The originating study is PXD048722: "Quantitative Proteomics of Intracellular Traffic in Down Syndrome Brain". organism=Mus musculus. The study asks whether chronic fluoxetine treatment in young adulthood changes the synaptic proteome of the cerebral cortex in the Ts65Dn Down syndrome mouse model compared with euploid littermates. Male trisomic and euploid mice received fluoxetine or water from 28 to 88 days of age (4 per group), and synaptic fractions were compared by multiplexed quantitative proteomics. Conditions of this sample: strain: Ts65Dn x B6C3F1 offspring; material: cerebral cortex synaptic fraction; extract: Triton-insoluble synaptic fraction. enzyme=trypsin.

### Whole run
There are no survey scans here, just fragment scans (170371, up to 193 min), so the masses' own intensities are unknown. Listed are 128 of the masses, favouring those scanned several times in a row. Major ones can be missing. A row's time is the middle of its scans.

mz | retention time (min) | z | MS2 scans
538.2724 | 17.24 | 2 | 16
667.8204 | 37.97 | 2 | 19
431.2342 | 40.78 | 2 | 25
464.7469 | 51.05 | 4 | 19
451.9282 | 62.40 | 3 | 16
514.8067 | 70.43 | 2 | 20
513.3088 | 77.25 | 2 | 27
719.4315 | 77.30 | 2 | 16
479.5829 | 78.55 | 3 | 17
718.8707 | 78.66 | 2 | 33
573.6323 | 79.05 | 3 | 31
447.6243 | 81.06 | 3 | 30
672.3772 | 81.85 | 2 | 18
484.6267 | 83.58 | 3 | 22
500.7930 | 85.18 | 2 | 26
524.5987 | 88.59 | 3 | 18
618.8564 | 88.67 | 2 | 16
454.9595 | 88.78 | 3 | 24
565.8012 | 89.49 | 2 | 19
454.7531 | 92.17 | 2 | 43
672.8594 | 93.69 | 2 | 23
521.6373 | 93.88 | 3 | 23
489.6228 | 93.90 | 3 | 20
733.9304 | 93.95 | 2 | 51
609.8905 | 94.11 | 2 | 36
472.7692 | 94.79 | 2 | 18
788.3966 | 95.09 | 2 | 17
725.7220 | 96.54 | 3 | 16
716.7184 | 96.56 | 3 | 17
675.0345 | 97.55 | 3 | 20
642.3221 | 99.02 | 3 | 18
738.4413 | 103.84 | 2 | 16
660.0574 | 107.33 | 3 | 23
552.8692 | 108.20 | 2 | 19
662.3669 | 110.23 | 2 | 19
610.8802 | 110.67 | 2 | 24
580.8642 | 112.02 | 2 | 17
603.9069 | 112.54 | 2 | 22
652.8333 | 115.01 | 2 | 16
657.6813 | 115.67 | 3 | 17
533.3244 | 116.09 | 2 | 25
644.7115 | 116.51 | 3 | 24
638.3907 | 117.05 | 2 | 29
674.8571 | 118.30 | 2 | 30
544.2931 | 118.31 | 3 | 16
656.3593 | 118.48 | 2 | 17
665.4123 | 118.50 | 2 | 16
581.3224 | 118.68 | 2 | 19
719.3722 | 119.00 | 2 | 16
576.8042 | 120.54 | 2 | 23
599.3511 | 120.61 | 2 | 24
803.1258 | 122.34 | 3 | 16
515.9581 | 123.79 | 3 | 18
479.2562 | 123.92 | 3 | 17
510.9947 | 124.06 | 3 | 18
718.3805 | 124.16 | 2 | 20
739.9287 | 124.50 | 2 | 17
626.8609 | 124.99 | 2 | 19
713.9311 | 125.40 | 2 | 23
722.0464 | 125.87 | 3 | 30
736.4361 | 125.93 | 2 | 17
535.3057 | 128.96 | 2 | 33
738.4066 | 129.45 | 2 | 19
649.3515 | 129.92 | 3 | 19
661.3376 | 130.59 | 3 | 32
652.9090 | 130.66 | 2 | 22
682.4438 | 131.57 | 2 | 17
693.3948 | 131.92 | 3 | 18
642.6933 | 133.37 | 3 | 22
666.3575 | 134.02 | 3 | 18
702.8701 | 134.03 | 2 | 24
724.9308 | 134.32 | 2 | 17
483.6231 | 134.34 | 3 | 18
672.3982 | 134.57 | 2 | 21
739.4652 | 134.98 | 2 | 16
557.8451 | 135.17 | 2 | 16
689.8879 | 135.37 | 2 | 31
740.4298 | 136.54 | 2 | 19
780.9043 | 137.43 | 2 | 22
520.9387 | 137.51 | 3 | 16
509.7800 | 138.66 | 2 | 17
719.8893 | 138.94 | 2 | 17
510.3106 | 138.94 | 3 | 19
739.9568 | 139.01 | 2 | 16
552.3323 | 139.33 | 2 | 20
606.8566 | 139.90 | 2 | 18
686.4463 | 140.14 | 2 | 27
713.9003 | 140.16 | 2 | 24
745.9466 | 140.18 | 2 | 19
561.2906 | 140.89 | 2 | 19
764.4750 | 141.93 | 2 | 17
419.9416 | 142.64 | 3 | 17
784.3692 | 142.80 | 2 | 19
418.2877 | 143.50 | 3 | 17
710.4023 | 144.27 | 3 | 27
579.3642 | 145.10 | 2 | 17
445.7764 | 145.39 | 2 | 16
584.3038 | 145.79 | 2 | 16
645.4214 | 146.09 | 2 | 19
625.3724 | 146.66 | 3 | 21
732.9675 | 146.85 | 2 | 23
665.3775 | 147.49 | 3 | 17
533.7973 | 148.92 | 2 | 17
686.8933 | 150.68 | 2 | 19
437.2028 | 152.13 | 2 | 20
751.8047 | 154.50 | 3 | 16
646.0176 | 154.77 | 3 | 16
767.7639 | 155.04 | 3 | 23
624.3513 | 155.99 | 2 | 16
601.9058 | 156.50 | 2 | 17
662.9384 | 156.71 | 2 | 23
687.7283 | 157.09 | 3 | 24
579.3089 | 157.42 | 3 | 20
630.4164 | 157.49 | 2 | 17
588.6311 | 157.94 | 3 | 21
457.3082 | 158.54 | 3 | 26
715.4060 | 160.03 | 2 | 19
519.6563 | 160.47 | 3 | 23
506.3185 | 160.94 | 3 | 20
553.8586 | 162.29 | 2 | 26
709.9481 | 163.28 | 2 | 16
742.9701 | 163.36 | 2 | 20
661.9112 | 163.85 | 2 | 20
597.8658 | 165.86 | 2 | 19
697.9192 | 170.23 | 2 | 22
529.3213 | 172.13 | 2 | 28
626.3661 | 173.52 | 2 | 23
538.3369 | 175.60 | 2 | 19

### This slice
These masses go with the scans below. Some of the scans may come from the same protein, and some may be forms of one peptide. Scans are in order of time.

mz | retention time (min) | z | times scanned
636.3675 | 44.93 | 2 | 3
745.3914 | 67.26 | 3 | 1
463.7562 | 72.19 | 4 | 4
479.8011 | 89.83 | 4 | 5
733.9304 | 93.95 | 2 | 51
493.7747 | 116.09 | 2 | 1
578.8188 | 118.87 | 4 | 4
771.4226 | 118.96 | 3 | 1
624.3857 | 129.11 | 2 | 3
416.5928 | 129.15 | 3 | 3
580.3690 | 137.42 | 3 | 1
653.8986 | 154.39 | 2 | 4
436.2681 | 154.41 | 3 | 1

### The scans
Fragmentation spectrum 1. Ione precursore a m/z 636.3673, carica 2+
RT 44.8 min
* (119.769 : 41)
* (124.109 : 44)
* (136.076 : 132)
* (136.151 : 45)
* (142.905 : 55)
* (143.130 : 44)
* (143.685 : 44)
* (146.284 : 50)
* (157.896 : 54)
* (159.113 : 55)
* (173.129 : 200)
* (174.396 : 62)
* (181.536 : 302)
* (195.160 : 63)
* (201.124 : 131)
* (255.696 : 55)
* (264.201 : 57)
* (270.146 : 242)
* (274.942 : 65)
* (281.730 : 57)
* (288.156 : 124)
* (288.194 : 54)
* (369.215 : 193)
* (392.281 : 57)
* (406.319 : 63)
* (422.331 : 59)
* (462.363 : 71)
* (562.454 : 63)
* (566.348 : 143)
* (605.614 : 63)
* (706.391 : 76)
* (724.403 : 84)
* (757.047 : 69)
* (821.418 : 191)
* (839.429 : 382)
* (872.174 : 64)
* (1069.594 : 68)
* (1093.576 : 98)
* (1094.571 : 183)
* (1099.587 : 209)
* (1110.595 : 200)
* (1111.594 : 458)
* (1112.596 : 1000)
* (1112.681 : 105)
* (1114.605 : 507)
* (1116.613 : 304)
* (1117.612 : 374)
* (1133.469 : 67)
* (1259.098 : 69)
Peptide call: SISVYRDK(tmtpro) [95%]
Ion assignments: 566.348 = y2 | 201.124 = b2 | 288.156 = b3 | 706.391 = b6 | 821.418 = b7 | 270.146 = b3-18 | 369.215 = b4-18 | 173.129 = a2 | 136.076 = imm Y

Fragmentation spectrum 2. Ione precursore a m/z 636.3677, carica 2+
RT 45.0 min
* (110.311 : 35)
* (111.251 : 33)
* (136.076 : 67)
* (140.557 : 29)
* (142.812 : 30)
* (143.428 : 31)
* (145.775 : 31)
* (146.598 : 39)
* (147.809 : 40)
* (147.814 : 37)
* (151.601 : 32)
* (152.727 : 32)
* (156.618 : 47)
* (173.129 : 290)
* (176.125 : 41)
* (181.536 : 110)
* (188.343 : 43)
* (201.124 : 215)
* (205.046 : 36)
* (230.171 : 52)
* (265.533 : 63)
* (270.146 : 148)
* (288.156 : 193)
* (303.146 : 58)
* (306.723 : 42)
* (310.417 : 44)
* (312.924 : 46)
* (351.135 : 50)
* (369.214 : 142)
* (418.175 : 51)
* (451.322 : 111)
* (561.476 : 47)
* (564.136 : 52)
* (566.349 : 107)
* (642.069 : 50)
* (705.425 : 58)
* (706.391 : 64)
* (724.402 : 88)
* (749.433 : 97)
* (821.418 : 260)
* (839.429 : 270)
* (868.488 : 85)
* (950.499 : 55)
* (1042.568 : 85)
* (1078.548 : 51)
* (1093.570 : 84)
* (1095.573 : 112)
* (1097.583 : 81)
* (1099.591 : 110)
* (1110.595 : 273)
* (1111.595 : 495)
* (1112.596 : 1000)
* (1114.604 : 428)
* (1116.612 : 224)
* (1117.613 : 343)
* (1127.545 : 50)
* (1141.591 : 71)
Same precursor as scan 1 and at about the same time. The peaks in common include that scan's b2, b3, b6, b7 and y2.
Peptide call: SISVYRDK(tmtpro) [95%]
Ion assignments: 451.322 = y1 | 566.349 = y2 | 201.124 = b2 | 288.156 = b3 | 706.391 = b6 | 821.418 = b7 | 705.425 = y3-17 | 868.488 = y4-17 | 270.146 = b3-18 | 369.214 = b4-18 | 173.129 = a2 | 136.076 = imm Y

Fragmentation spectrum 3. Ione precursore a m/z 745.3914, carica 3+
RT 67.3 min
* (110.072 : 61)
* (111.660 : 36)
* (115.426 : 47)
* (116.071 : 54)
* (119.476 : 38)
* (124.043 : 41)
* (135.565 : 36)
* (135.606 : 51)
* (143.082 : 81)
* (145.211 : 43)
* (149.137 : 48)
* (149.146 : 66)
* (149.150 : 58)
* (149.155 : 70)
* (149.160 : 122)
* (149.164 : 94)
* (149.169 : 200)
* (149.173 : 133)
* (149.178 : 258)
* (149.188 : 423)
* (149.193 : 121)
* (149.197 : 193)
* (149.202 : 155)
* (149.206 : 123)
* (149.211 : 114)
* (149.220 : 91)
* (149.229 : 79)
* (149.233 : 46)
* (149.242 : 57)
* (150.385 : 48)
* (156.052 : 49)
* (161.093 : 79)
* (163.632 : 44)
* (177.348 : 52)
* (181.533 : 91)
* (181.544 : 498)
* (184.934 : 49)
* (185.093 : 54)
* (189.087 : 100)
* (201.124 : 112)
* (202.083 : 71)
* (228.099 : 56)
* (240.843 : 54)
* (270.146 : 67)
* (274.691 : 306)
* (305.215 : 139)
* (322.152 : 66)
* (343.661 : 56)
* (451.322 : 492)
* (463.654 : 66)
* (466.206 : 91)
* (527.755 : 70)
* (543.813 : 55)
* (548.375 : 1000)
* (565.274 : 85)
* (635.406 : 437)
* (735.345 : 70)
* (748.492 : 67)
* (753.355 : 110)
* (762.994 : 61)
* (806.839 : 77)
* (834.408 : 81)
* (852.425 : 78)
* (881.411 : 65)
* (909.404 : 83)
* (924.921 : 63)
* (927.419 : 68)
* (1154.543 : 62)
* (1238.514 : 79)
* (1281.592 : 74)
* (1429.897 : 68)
Peptide call: STPSHGSVSSLNSTGSLSPK(tmtpro) [90%]
Ion assignments: 451.322 = y1 | 548.375 = y2 | 274.691 = y2^2 | 635.406 = y3 | 748.492 = y4 | 189.087 = b2 | 753.355 = b8 | 927.419 = b10 | 1154.543 = b12 | 735.345 = b8-18 | 909.404 = b10-18 | 161.093 = a2 | 322.152 = int PSH | 466.206 = int PSHGS | 565.274 = int PSHGSV | 110.072 = imm H | 305.215 = tag ion

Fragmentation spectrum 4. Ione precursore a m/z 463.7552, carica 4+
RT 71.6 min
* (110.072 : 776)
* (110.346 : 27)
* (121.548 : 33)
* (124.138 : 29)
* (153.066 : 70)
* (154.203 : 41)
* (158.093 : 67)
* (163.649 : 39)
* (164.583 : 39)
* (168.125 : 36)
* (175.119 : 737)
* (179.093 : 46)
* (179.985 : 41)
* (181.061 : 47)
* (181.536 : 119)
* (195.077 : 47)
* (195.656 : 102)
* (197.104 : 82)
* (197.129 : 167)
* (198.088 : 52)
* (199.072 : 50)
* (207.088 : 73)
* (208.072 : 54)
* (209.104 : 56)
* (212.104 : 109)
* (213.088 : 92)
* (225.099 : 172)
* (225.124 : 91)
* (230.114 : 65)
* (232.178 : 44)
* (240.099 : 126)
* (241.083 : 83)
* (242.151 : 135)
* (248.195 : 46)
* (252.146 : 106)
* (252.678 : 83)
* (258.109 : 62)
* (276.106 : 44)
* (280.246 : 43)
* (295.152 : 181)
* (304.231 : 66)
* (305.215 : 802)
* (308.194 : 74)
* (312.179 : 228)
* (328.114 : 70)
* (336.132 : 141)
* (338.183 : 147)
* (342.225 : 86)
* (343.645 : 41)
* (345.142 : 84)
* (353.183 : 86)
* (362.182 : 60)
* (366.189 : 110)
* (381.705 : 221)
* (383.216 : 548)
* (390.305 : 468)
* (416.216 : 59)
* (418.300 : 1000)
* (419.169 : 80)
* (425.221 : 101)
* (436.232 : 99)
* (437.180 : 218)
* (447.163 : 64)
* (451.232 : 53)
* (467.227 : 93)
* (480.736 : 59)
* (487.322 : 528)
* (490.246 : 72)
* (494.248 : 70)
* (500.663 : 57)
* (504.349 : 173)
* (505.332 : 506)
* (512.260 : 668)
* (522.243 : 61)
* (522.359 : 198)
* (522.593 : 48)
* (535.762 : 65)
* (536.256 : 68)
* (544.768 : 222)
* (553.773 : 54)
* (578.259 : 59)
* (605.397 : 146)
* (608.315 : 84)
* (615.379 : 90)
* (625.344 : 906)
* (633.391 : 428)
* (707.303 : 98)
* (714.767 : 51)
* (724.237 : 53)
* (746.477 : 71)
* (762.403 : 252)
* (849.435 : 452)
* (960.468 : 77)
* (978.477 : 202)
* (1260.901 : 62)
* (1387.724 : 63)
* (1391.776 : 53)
Peptide call: (tmtpro)-LSQLQESHLEAHR [99%]
Ion assignments: 175.119 = y1 | 312.179 = y2 | 383.216 = y3 | 512.260 = y4 | 625.344 = y5 | 762.403 = y6 | 381.705 = y6^2 | 849.435 = y7 | 425.221 = y7^2 | 978.477 = y8 | 553.773 = y9^2 | 418.300 = b1 | 505.332 = b2 | 633.391 = b3 | 746.477 = b4 | 158.093 = y1-17 | 295.152 = y2-17 | 366.189 = y3-17 | 494.248 = y4-18 | 608.315 = y5-17 | 416.216 = y7-18^2 | 960.468 = y8-18 | 480.736 = y8-18^2 | 544.768 = y9-18^2 | 487.322 = b2-18 | 615.379 = b3-18 | 390.305 = a1 | 605.397 = a3 | 197.104 = int SH-28 | 207.088 = int SH-18 | 209.104 = int AH | 225.099 = int SH | 230.114 = int QE-28 | 240.099 = int QE-18 | 242.151 = int QL | 258.109 = int QE | 338.183 = int SHL | 345.142 = int QES | 451.232 = int HLEA | 467.227 = int ESHL | 110.072 = imm H | 305.215 = tag ion

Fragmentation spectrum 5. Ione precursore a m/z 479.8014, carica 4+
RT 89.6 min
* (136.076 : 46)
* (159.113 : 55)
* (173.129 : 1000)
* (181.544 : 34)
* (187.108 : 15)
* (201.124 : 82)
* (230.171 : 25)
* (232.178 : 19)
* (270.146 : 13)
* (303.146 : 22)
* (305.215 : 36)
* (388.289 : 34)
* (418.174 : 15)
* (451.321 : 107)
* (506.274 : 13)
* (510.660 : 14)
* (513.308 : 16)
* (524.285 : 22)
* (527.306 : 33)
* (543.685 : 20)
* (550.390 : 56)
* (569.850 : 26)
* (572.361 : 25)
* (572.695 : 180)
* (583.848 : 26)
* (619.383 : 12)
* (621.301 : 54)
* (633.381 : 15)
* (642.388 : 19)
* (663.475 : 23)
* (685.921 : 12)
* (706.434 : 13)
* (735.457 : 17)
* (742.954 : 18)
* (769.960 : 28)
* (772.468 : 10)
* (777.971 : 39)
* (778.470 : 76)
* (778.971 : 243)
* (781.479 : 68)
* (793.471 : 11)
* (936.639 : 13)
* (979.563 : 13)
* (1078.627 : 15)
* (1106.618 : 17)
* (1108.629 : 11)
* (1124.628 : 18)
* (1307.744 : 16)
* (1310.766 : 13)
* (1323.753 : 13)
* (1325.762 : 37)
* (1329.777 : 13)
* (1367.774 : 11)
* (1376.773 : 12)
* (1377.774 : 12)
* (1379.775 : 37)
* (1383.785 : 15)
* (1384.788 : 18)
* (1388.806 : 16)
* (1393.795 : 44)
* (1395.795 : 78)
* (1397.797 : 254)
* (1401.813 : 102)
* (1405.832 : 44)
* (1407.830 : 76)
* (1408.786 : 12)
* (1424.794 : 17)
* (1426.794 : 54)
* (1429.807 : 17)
Peptide call: SISVYRDK(tmtpro)LVK(tmtpro) [98%]
Ion assignments: 451.321 = y1 | 550.390 = y2 | 663.475 = y3 | 510.660 = y7^3 | 543.685 = y8^3 | 572.695 = y9^3 | 201.124 = b2 | 270.146 = b3-18 | 173.129 = a2 | 159.113 = int SV-28 | 187.108 = int SV | 506.274 = int SVYR | 136.076 = imm Y | 305.215 = tag ion

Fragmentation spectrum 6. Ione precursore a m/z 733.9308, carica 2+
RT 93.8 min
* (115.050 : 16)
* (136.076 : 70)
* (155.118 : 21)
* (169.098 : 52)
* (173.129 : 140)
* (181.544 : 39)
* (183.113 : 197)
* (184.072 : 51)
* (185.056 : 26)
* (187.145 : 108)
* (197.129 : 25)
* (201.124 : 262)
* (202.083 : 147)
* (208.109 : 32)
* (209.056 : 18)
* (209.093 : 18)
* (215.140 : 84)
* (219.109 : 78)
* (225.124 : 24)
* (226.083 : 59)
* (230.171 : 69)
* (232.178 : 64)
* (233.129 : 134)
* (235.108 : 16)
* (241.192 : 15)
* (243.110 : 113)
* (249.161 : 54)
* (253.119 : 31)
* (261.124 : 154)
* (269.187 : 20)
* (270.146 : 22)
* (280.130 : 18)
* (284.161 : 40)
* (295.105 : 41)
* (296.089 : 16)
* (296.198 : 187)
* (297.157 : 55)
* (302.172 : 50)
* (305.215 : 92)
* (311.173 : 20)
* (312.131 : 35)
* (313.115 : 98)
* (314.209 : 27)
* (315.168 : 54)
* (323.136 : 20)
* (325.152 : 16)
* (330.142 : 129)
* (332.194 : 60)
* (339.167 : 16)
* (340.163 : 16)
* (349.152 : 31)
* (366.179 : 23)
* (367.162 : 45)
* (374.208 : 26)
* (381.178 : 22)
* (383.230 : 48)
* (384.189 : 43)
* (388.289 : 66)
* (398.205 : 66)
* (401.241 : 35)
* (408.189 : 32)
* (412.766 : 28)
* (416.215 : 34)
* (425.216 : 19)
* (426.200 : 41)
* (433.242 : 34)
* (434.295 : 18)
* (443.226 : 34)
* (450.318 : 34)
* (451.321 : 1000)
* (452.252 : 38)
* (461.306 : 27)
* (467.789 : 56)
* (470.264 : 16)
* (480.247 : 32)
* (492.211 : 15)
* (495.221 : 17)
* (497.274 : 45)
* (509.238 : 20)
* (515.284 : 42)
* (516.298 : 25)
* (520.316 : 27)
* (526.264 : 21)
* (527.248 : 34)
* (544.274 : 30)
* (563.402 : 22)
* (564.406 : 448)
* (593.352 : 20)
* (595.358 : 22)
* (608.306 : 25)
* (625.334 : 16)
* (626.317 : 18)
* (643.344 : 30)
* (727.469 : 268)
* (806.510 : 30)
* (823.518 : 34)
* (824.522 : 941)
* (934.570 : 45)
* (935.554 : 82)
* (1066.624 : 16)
Peptide call: VTLSNQPYIK(tmtpro) [99%]
Ion assignments: 451.321 = y1 | 564.406 = y2 | 727.469 = y3 | 824.522 = y4 | 1066.624 = y6 | 201.124 = b2 | 314.209 = b3 | 401.241 = b4 | 515.284 = b5 | 643.344 = b6 | 434.295 = y1-17 | 806.510 = y4-18 | 935.554 = y5-17 | 183.113 = b2-18 | 296.198 = b3-18 | 383.230 = b4-18 | 497.274 = b5-18 | 625.334 = b6-18 | 626.317 = b6-17 | 173.129 = a2 | 184.072 = int SN-18 | 187.145 = int TL-28 | 197.129 = int TL-18 | 202.083 = int SN | 215.140 = int TL | 233.129 = int PY-28 | 243.110 = int NQ | 261.124 = int PY | 284.161 = int TLS-18 | 297.157 = int LSN-18 | 302.172 = int TLS | 312.131 = int SNQ-18 | 315.168 = int LSN | 330.142 = int SNQ | 340.163 = int NQP | 374.208 = int PYI | 416.215 = int TLSN | 443.226 = int LSNQ | 136.076 = imm Y | 305.215 = tag ion

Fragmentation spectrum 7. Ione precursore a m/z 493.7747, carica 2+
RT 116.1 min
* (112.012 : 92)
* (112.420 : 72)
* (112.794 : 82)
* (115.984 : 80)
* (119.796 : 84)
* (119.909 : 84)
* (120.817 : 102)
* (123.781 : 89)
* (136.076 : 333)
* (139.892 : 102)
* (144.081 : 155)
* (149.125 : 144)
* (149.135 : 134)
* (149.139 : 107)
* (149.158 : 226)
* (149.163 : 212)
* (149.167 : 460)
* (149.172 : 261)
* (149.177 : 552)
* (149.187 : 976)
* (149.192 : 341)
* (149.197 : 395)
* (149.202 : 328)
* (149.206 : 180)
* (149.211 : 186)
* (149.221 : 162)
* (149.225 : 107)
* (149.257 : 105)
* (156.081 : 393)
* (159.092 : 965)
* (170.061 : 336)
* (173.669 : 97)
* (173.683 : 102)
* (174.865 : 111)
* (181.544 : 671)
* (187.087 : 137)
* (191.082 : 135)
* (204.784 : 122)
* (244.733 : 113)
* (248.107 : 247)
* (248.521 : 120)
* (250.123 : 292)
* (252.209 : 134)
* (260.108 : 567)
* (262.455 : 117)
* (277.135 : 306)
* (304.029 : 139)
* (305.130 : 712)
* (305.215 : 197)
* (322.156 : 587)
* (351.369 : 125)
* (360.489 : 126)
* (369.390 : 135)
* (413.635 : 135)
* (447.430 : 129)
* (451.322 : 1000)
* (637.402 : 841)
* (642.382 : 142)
Peptide call: unassigned

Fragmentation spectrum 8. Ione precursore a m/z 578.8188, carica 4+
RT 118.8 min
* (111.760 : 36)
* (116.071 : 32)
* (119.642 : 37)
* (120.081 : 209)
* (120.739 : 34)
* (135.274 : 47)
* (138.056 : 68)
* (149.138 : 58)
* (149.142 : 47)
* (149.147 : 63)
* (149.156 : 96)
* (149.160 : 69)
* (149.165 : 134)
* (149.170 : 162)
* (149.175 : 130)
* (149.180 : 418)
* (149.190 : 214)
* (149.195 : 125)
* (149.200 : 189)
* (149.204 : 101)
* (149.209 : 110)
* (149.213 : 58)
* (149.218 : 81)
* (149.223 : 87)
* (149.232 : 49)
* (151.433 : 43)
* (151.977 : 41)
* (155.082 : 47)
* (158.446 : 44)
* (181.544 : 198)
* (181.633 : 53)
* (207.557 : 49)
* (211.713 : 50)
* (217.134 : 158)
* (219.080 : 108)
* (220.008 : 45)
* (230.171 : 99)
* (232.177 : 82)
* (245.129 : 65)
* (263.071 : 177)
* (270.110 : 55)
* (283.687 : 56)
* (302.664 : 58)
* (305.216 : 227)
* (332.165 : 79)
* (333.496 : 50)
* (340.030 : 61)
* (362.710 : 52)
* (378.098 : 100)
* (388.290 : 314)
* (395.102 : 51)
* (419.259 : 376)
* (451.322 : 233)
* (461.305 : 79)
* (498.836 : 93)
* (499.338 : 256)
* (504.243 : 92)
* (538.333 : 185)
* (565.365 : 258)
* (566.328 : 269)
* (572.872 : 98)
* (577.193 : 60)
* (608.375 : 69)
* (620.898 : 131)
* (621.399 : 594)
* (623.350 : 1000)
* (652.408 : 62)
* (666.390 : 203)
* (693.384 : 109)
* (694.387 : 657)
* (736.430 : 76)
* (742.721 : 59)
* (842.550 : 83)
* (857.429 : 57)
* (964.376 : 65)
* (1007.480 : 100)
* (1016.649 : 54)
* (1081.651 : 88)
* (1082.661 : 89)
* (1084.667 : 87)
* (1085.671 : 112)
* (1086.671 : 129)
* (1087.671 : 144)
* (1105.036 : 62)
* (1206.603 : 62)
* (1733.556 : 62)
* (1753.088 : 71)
Peptide call: (tmtpro)-GGFGAM(ox)DDPFK(tmtpro)NK(tmtpro) [99%]
Ion assignments: 451.322 = y1 | 565.365 = y2 | 499.338 = y3^2 | 572.872 = y4^2 | 621.399 = y5^2 | 736.430 = y7^2 | 419.259 = b2 | 566.328 = b3 | 623.350 = b4 | 694.387 = b5 | 1007.480 = b8-64 | 538.333 = a3 | 666.390 = a5 | 378.098 = int M(ox)DD | 120.081 = imm F | 305.216 = tag ion

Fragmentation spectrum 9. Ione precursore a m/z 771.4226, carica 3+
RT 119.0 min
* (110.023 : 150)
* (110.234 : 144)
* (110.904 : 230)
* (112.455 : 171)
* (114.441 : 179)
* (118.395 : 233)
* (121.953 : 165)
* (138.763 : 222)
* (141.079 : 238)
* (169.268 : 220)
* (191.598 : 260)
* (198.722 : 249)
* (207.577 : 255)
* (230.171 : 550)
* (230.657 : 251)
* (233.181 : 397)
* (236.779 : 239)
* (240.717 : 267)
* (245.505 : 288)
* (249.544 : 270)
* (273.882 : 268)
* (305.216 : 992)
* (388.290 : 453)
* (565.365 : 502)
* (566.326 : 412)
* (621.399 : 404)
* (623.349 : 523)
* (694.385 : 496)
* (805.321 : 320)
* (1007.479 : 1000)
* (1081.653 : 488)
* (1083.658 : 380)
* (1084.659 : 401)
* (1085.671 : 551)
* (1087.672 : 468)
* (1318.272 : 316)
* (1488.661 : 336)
Same neutral mass as scan 8, in a different charge state and at about the same time. Recurring here: that scan's b3, b4, b5, y2 and y5^2.
Peptide call: (tmtpro)-GGFGAM(ox)DDPFK(tmtpro)NK(tmtpro) [90%]
Ion assignments: 565.365 = y2 | 621.399 = y5^2 | 566.326 = b3 | 623.349 = b4 | 694.385 = b5 | 1007.479 = b8-64 | 305.216 = tag ion

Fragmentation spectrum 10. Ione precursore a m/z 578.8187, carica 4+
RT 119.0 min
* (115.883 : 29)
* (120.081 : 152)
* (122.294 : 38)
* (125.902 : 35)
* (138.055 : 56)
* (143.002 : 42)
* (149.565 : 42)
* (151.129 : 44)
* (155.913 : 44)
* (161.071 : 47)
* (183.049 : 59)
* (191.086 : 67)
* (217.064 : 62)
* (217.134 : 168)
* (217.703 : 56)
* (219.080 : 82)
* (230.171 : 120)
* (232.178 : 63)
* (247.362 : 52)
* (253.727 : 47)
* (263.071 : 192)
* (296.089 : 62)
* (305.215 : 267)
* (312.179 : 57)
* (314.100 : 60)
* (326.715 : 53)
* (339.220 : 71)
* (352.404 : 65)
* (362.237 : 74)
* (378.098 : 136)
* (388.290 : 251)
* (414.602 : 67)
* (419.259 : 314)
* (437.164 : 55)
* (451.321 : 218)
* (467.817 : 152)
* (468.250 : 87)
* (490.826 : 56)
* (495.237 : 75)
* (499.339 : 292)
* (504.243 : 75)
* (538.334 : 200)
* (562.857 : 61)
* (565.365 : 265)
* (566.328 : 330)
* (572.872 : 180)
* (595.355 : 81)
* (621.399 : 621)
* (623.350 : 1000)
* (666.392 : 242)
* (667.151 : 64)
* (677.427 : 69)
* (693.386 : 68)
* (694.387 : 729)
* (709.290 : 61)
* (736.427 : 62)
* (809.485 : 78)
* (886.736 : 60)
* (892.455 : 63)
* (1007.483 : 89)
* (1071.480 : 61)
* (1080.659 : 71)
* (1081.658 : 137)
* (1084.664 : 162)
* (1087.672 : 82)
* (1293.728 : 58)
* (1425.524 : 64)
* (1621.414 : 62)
The same neutral mass as scan 9, at another charge and at about the same time. Recurring here: scan 9's b3, b4, b5, y2 and y5^2.
Peptide call: (tmtpro)-GGFGAM(ox)DDPFK(tmtpro)NK(tmtpro) [99%]
Ion assignments: 451.321 = y1 | 565.365 = y2 | 499.339 = y3^2 | 572.872 = y4^2 | 621.399 = y5^2 | 414.602 = y5^3 | 736.427 = y7^2 | 362.237 = b1 | 419.259 = b2 | 566.328 = b3 | 623.350 = b4 | 694.387 = b5 | 1071.480 = b8 | 490.826 = y3-17^2 | 892.455 = b7-64 | 1007.483 = b8-64 | 538.334 = a3 | 595.355 = a4 | 666.392 = a5 | 191.086 = int AM(ox)-28 | 219.080 = int AM(ox) | 263.071 = int M(ox)D | 378.098 = int M(ox)DD | 120.081 = imm F | 305.215 = tag ion

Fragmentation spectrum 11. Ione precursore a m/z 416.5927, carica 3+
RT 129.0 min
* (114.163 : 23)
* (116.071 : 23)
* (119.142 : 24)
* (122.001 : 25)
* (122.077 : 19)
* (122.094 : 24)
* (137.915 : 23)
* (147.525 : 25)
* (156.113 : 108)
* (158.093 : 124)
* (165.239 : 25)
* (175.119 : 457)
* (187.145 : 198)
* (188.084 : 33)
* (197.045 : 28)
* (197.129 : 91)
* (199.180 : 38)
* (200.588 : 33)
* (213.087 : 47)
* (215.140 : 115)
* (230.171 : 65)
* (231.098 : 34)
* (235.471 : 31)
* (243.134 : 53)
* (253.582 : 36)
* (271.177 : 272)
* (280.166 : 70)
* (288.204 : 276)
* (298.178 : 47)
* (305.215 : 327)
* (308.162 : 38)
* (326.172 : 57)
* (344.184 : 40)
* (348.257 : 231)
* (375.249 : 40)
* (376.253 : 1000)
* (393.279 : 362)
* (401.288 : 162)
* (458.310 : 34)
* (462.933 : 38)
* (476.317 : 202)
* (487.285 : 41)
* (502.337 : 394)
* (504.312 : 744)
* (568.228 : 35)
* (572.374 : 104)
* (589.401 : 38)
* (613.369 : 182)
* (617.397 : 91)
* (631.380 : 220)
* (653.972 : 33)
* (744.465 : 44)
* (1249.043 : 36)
Peptide call: (tmtpro)-AQLETILR [99%]
Ion assignments: 175.119 = y1 | 288.204 = y2 | 401.288 = y3 | 502.337 = y4 | 631.380 = y5 | 744.465 = y6 | 376.253 = b1 | 504.312 = b2 | 617.397 = b3 | 158.093 = y1-17 | 271.177 = y2-17 | 613.369 = y5-18 | 487.285 = b2-17 | 348.257 = a1 | 476.317 = a2 | 589.401 = a3 | 187.145 = int TI-28 | 197.129 = int TI-18 | 213.087 = int ET-18 | 215.140 = int TI | 231.098 = int ET | 243.134 = int LE | 326.172 = int LET-18 | 344.184 = int LET | 305.215 = tag ion

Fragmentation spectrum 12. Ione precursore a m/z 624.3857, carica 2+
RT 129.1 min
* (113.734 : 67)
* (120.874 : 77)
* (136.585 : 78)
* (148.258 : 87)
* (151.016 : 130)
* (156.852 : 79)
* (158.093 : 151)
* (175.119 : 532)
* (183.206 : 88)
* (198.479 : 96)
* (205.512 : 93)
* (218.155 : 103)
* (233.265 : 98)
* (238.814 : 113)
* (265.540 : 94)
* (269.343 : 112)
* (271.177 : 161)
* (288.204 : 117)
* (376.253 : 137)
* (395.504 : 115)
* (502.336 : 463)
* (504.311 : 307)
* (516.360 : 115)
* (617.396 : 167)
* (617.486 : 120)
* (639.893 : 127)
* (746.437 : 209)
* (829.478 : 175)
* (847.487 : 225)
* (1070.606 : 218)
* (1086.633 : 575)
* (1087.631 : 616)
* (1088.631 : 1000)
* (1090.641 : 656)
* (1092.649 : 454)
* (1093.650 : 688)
Same neutral mass as scan 11, in a different charge state and at about the same time. The peaks in common include scan 11's b1, b2, b3, y1, y2 and y4.
Peptide call: (tmtpro)-AQLETILR [99%]
Ion assignments: 175.119 = y1 | 288.204 = y2 | 502.336 = y4 | 376.253 = b1 | 504.311 = b2 | 617.396 = b3 | 746.437 = b4 | 847.487 = b5 | 158.093 = y1-17 | 271.177 = y2-17 | 829.478 = b5-18

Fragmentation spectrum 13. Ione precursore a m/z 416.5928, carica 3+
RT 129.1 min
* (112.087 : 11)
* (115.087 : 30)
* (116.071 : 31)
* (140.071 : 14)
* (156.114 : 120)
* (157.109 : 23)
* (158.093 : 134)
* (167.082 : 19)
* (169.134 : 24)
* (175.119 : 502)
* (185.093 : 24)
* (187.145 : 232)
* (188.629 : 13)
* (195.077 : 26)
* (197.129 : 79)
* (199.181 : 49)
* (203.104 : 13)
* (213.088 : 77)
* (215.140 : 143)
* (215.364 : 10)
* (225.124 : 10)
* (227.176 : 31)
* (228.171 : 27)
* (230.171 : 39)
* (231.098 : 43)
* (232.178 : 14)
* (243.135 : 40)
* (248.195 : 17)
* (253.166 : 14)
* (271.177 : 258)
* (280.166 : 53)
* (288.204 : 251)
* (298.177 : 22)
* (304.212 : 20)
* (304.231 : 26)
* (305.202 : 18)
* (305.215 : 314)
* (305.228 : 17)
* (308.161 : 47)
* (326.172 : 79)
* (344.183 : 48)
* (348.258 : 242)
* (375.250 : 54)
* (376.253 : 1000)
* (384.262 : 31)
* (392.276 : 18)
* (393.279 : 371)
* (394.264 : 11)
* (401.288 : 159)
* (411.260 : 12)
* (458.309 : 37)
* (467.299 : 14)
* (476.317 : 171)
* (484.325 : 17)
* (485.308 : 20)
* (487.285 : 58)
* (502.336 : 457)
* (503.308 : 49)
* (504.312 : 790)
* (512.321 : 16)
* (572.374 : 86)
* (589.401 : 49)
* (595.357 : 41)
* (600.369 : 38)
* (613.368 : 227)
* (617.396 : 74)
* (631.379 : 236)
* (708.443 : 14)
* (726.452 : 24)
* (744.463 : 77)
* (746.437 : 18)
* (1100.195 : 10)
The same neutral mass as scan 12, at another charge and at about the same time. The peaks in common include that scan's b1, b2, b3, b4, y1, y2 and y4.
Peptide call: (tmtpro)-AQLETILR [99%]
Ion assignments: 175.119 = y1 | 288.204 = y2 | 401.288 = y3 | 502.336 = y4 | 631.379 = y5 | 744.463 = y6 | 376.253 = b1 | 504.312 = b2 | 617.396 = b3 | 746.437 = b4 | 157.109 = y1-18 | 158.093 = y1-17 | 271.177 = y2-17 | 384.262 = y3-17 | 484.325 = y4-18 | 485.308 = y4-17 | 613.368 = y5-18 | 726.452 = y6-18 | 487.285 = b2-17 | 600.369 = b3-17 | 348.258 = a1 | 476.317 = a2 | 589.401 = a3 | 187.145 = int TI-28 | 197.129 = int TI-18 | 199.181 = int IL-28 | 203.104 = int ET-28 | 213.088 = int ET-18 | 215.140 = int TI | 225.124 = int LE-18 | 227.176 = int IL | 231.098 = int ET | 243.135 = int LE | 326.172 = int LET-18 | 344.183 = int LET | 112.087 = imm R-17 | 305.215 = tag ion

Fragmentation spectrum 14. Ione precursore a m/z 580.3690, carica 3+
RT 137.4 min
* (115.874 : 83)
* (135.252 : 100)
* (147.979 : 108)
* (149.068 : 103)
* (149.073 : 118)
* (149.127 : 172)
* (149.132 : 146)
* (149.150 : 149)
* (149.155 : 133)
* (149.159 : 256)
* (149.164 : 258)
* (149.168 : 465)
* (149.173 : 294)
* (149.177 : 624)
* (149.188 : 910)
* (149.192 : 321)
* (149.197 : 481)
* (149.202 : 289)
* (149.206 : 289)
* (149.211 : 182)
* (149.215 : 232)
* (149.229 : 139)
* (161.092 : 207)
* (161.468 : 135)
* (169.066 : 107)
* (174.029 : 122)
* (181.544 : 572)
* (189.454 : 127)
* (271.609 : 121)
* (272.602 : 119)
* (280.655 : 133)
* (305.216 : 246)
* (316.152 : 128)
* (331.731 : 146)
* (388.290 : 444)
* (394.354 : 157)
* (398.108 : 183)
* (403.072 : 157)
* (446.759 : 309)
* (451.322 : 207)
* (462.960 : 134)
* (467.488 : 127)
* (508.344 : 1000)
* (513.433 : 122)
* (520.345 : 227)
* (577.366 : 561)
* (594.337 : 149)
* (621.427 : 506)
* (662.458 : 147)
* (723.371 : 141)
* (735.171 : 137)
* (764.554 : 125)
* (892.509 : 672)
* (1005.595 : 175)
Peptide call: K(tmtpro)SGLSDIILGK(tmtpro) [95%]
Ion assignments: 451.322 = y1 | 508.344 = y2 | 621.427 = y3 | 520.345 = b2 | 577.366 = b3 | 892.509 = b6 | 446.759 = b6^2 | 1005.595 = b7 | 316.152 = int LSD | 305.216 = tag ion

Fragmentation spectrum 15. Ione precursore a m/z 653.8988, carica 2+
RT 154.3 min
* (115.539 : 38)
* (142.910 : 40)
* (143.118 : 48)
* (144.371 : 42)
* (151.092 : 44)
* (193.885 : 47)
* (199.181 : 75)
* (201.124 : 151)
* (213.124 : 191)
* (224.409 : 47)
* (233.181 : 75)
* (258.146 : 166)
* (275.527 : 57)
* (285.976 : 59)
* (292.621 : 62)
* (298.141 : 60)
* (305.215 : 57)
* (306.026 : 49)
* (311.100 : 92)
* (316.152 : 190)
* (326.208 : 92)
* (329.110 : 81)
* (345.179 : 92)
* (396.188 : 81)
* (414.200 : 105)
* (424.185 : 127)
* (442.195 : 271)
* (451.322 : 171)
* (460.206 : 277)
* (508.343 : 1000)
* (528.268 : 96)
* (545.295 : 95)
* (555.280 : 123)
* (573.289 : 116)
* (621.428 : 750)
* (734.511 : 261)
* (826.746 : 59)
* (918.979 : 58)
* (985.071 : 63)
Against scan 14, the neutral mass is about 432.30 Da lighter. Recurring here: that scan's y1, y2 and y3. Moved by the same mass: scan 14's b6 to 460.206 (b5 here), b7 to 573.289 (b6 here).
Peptide call: SGLSDIILGK(tmtpro) [99%]
Ion assignments: 451.322 = y1 | 508.343 = y2 | 621.428 = y3 | 734.511 = y4 | 258.146 = b3 | 345.179 = b4 | 460.206 = b5 | 573.289 = b6 | 442.195 = b5-18 | 555.280 = b6-18 | 545.295 = a6 | 201.124 = int LS | 298.141 = int LSD-18 | 316.152 = int LSD | 305.215 = tag ion

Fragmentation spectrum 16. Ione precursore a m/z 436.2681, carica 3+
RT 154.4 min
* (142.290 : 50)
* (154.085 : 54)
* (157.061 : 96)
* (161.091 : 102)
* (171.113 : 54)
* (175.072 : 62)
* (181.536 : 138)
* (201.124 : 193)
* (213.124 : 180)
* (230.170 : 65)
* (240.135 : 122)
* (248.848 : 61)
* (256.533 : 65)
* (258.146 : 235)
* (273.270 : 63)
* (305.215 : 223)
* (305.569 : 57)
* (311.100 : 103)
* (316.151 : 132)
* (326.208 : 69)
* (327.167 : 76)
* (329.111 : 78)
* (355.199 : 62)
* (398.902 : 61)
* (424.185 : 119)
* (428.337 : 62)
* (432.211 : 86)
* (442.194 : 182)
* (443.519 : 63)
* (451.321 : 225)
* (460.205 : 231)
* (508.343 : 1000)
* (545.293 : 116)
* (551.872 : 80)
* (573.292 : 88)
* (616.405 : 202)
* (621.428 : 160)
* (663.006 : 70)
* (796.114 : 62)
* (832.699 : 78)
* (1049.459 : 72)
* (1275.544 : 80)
The same neutral mass as scan 15, at another charge and at about the same time. The peaks in common include that scan's b3, b5, b6, y1, y2 and y3.
Peptide call: SGLSDIILGK(tmtpro) [99%]
Ion assignments: 451.321 = y1 | 508.343 = y2 | 621.428 = y3 | 258.146 = b3 | 460.205 = b5 | 573.292 = b6 | 240.135 = b3-18 | 327.167 = b4-18 | 442.194 = b5-18 | 432.211 = a5 | 545.293 = a6 | 171.113 = int GL | 201.124 = int LS | 316.151 = int LSD | 305.215 = tag ion

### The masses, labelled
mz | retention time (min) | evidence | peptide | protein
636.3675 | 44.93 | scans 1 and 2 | SISVYRDK(tmtpro) | Thy1
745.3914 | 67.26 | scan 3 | STPSHGSVSSLNSTGSLSPK(tmtpro) | Eps15l1
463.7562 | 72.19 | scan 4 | (tmtpro)-LSQLQESHLEAHR | Eps15l1
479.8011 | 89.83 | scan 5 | SISVYRDK(tmtpro)LVK(tmtpro) | Thy1
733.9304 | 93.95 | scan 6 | VTLSNQPYIK(tmtpro) | Thy1
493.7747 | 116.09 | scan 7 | unlabelled | -
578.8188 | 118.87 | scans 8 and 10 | (tmtpro)-GGFGAM(ox)DDPFK(tmtpro)NK(tmtpro) | Eps15l1
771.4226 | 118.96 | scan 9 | (tmtpro)-GGFGAM(ox)DDPFK(tmtpro)NK(tmtpro) | Eps15l1
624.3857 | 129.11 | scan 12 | (tmtpro)-AQLETILR | Eps15l1
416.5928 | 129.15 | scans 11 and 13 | (tmtpro)-AQLETILR | Eps15l1
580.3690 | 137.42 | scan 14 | K(tmtpro)SGLSDIILGK(tmtpro) | Eps15l1
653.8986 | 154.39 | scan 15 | SGLSDIILGK(tmtpro) | Eps15l1
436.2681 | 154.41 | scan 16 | SGLSDIILGK(tmtpro) | Eps15l1

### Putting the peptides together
- Scans 1, 2, 5 and 6: 3 peptides of Thy-1 membrane glycoprotein (Thy1, P01831). These scans cover residues 79-88 and 120-130 of its 162 residues.
- Scans 3, 4, 8, 9, 10, 11, 12, 13, 14, 15 and 16: 6 peptides of Epidermal growth factor receptor substrate 15-like 1 (Eps15l1, Q60902). These scans cover residues 45-55, 238-257, 522-529, 545-557 and 590-602 of its 907 residues.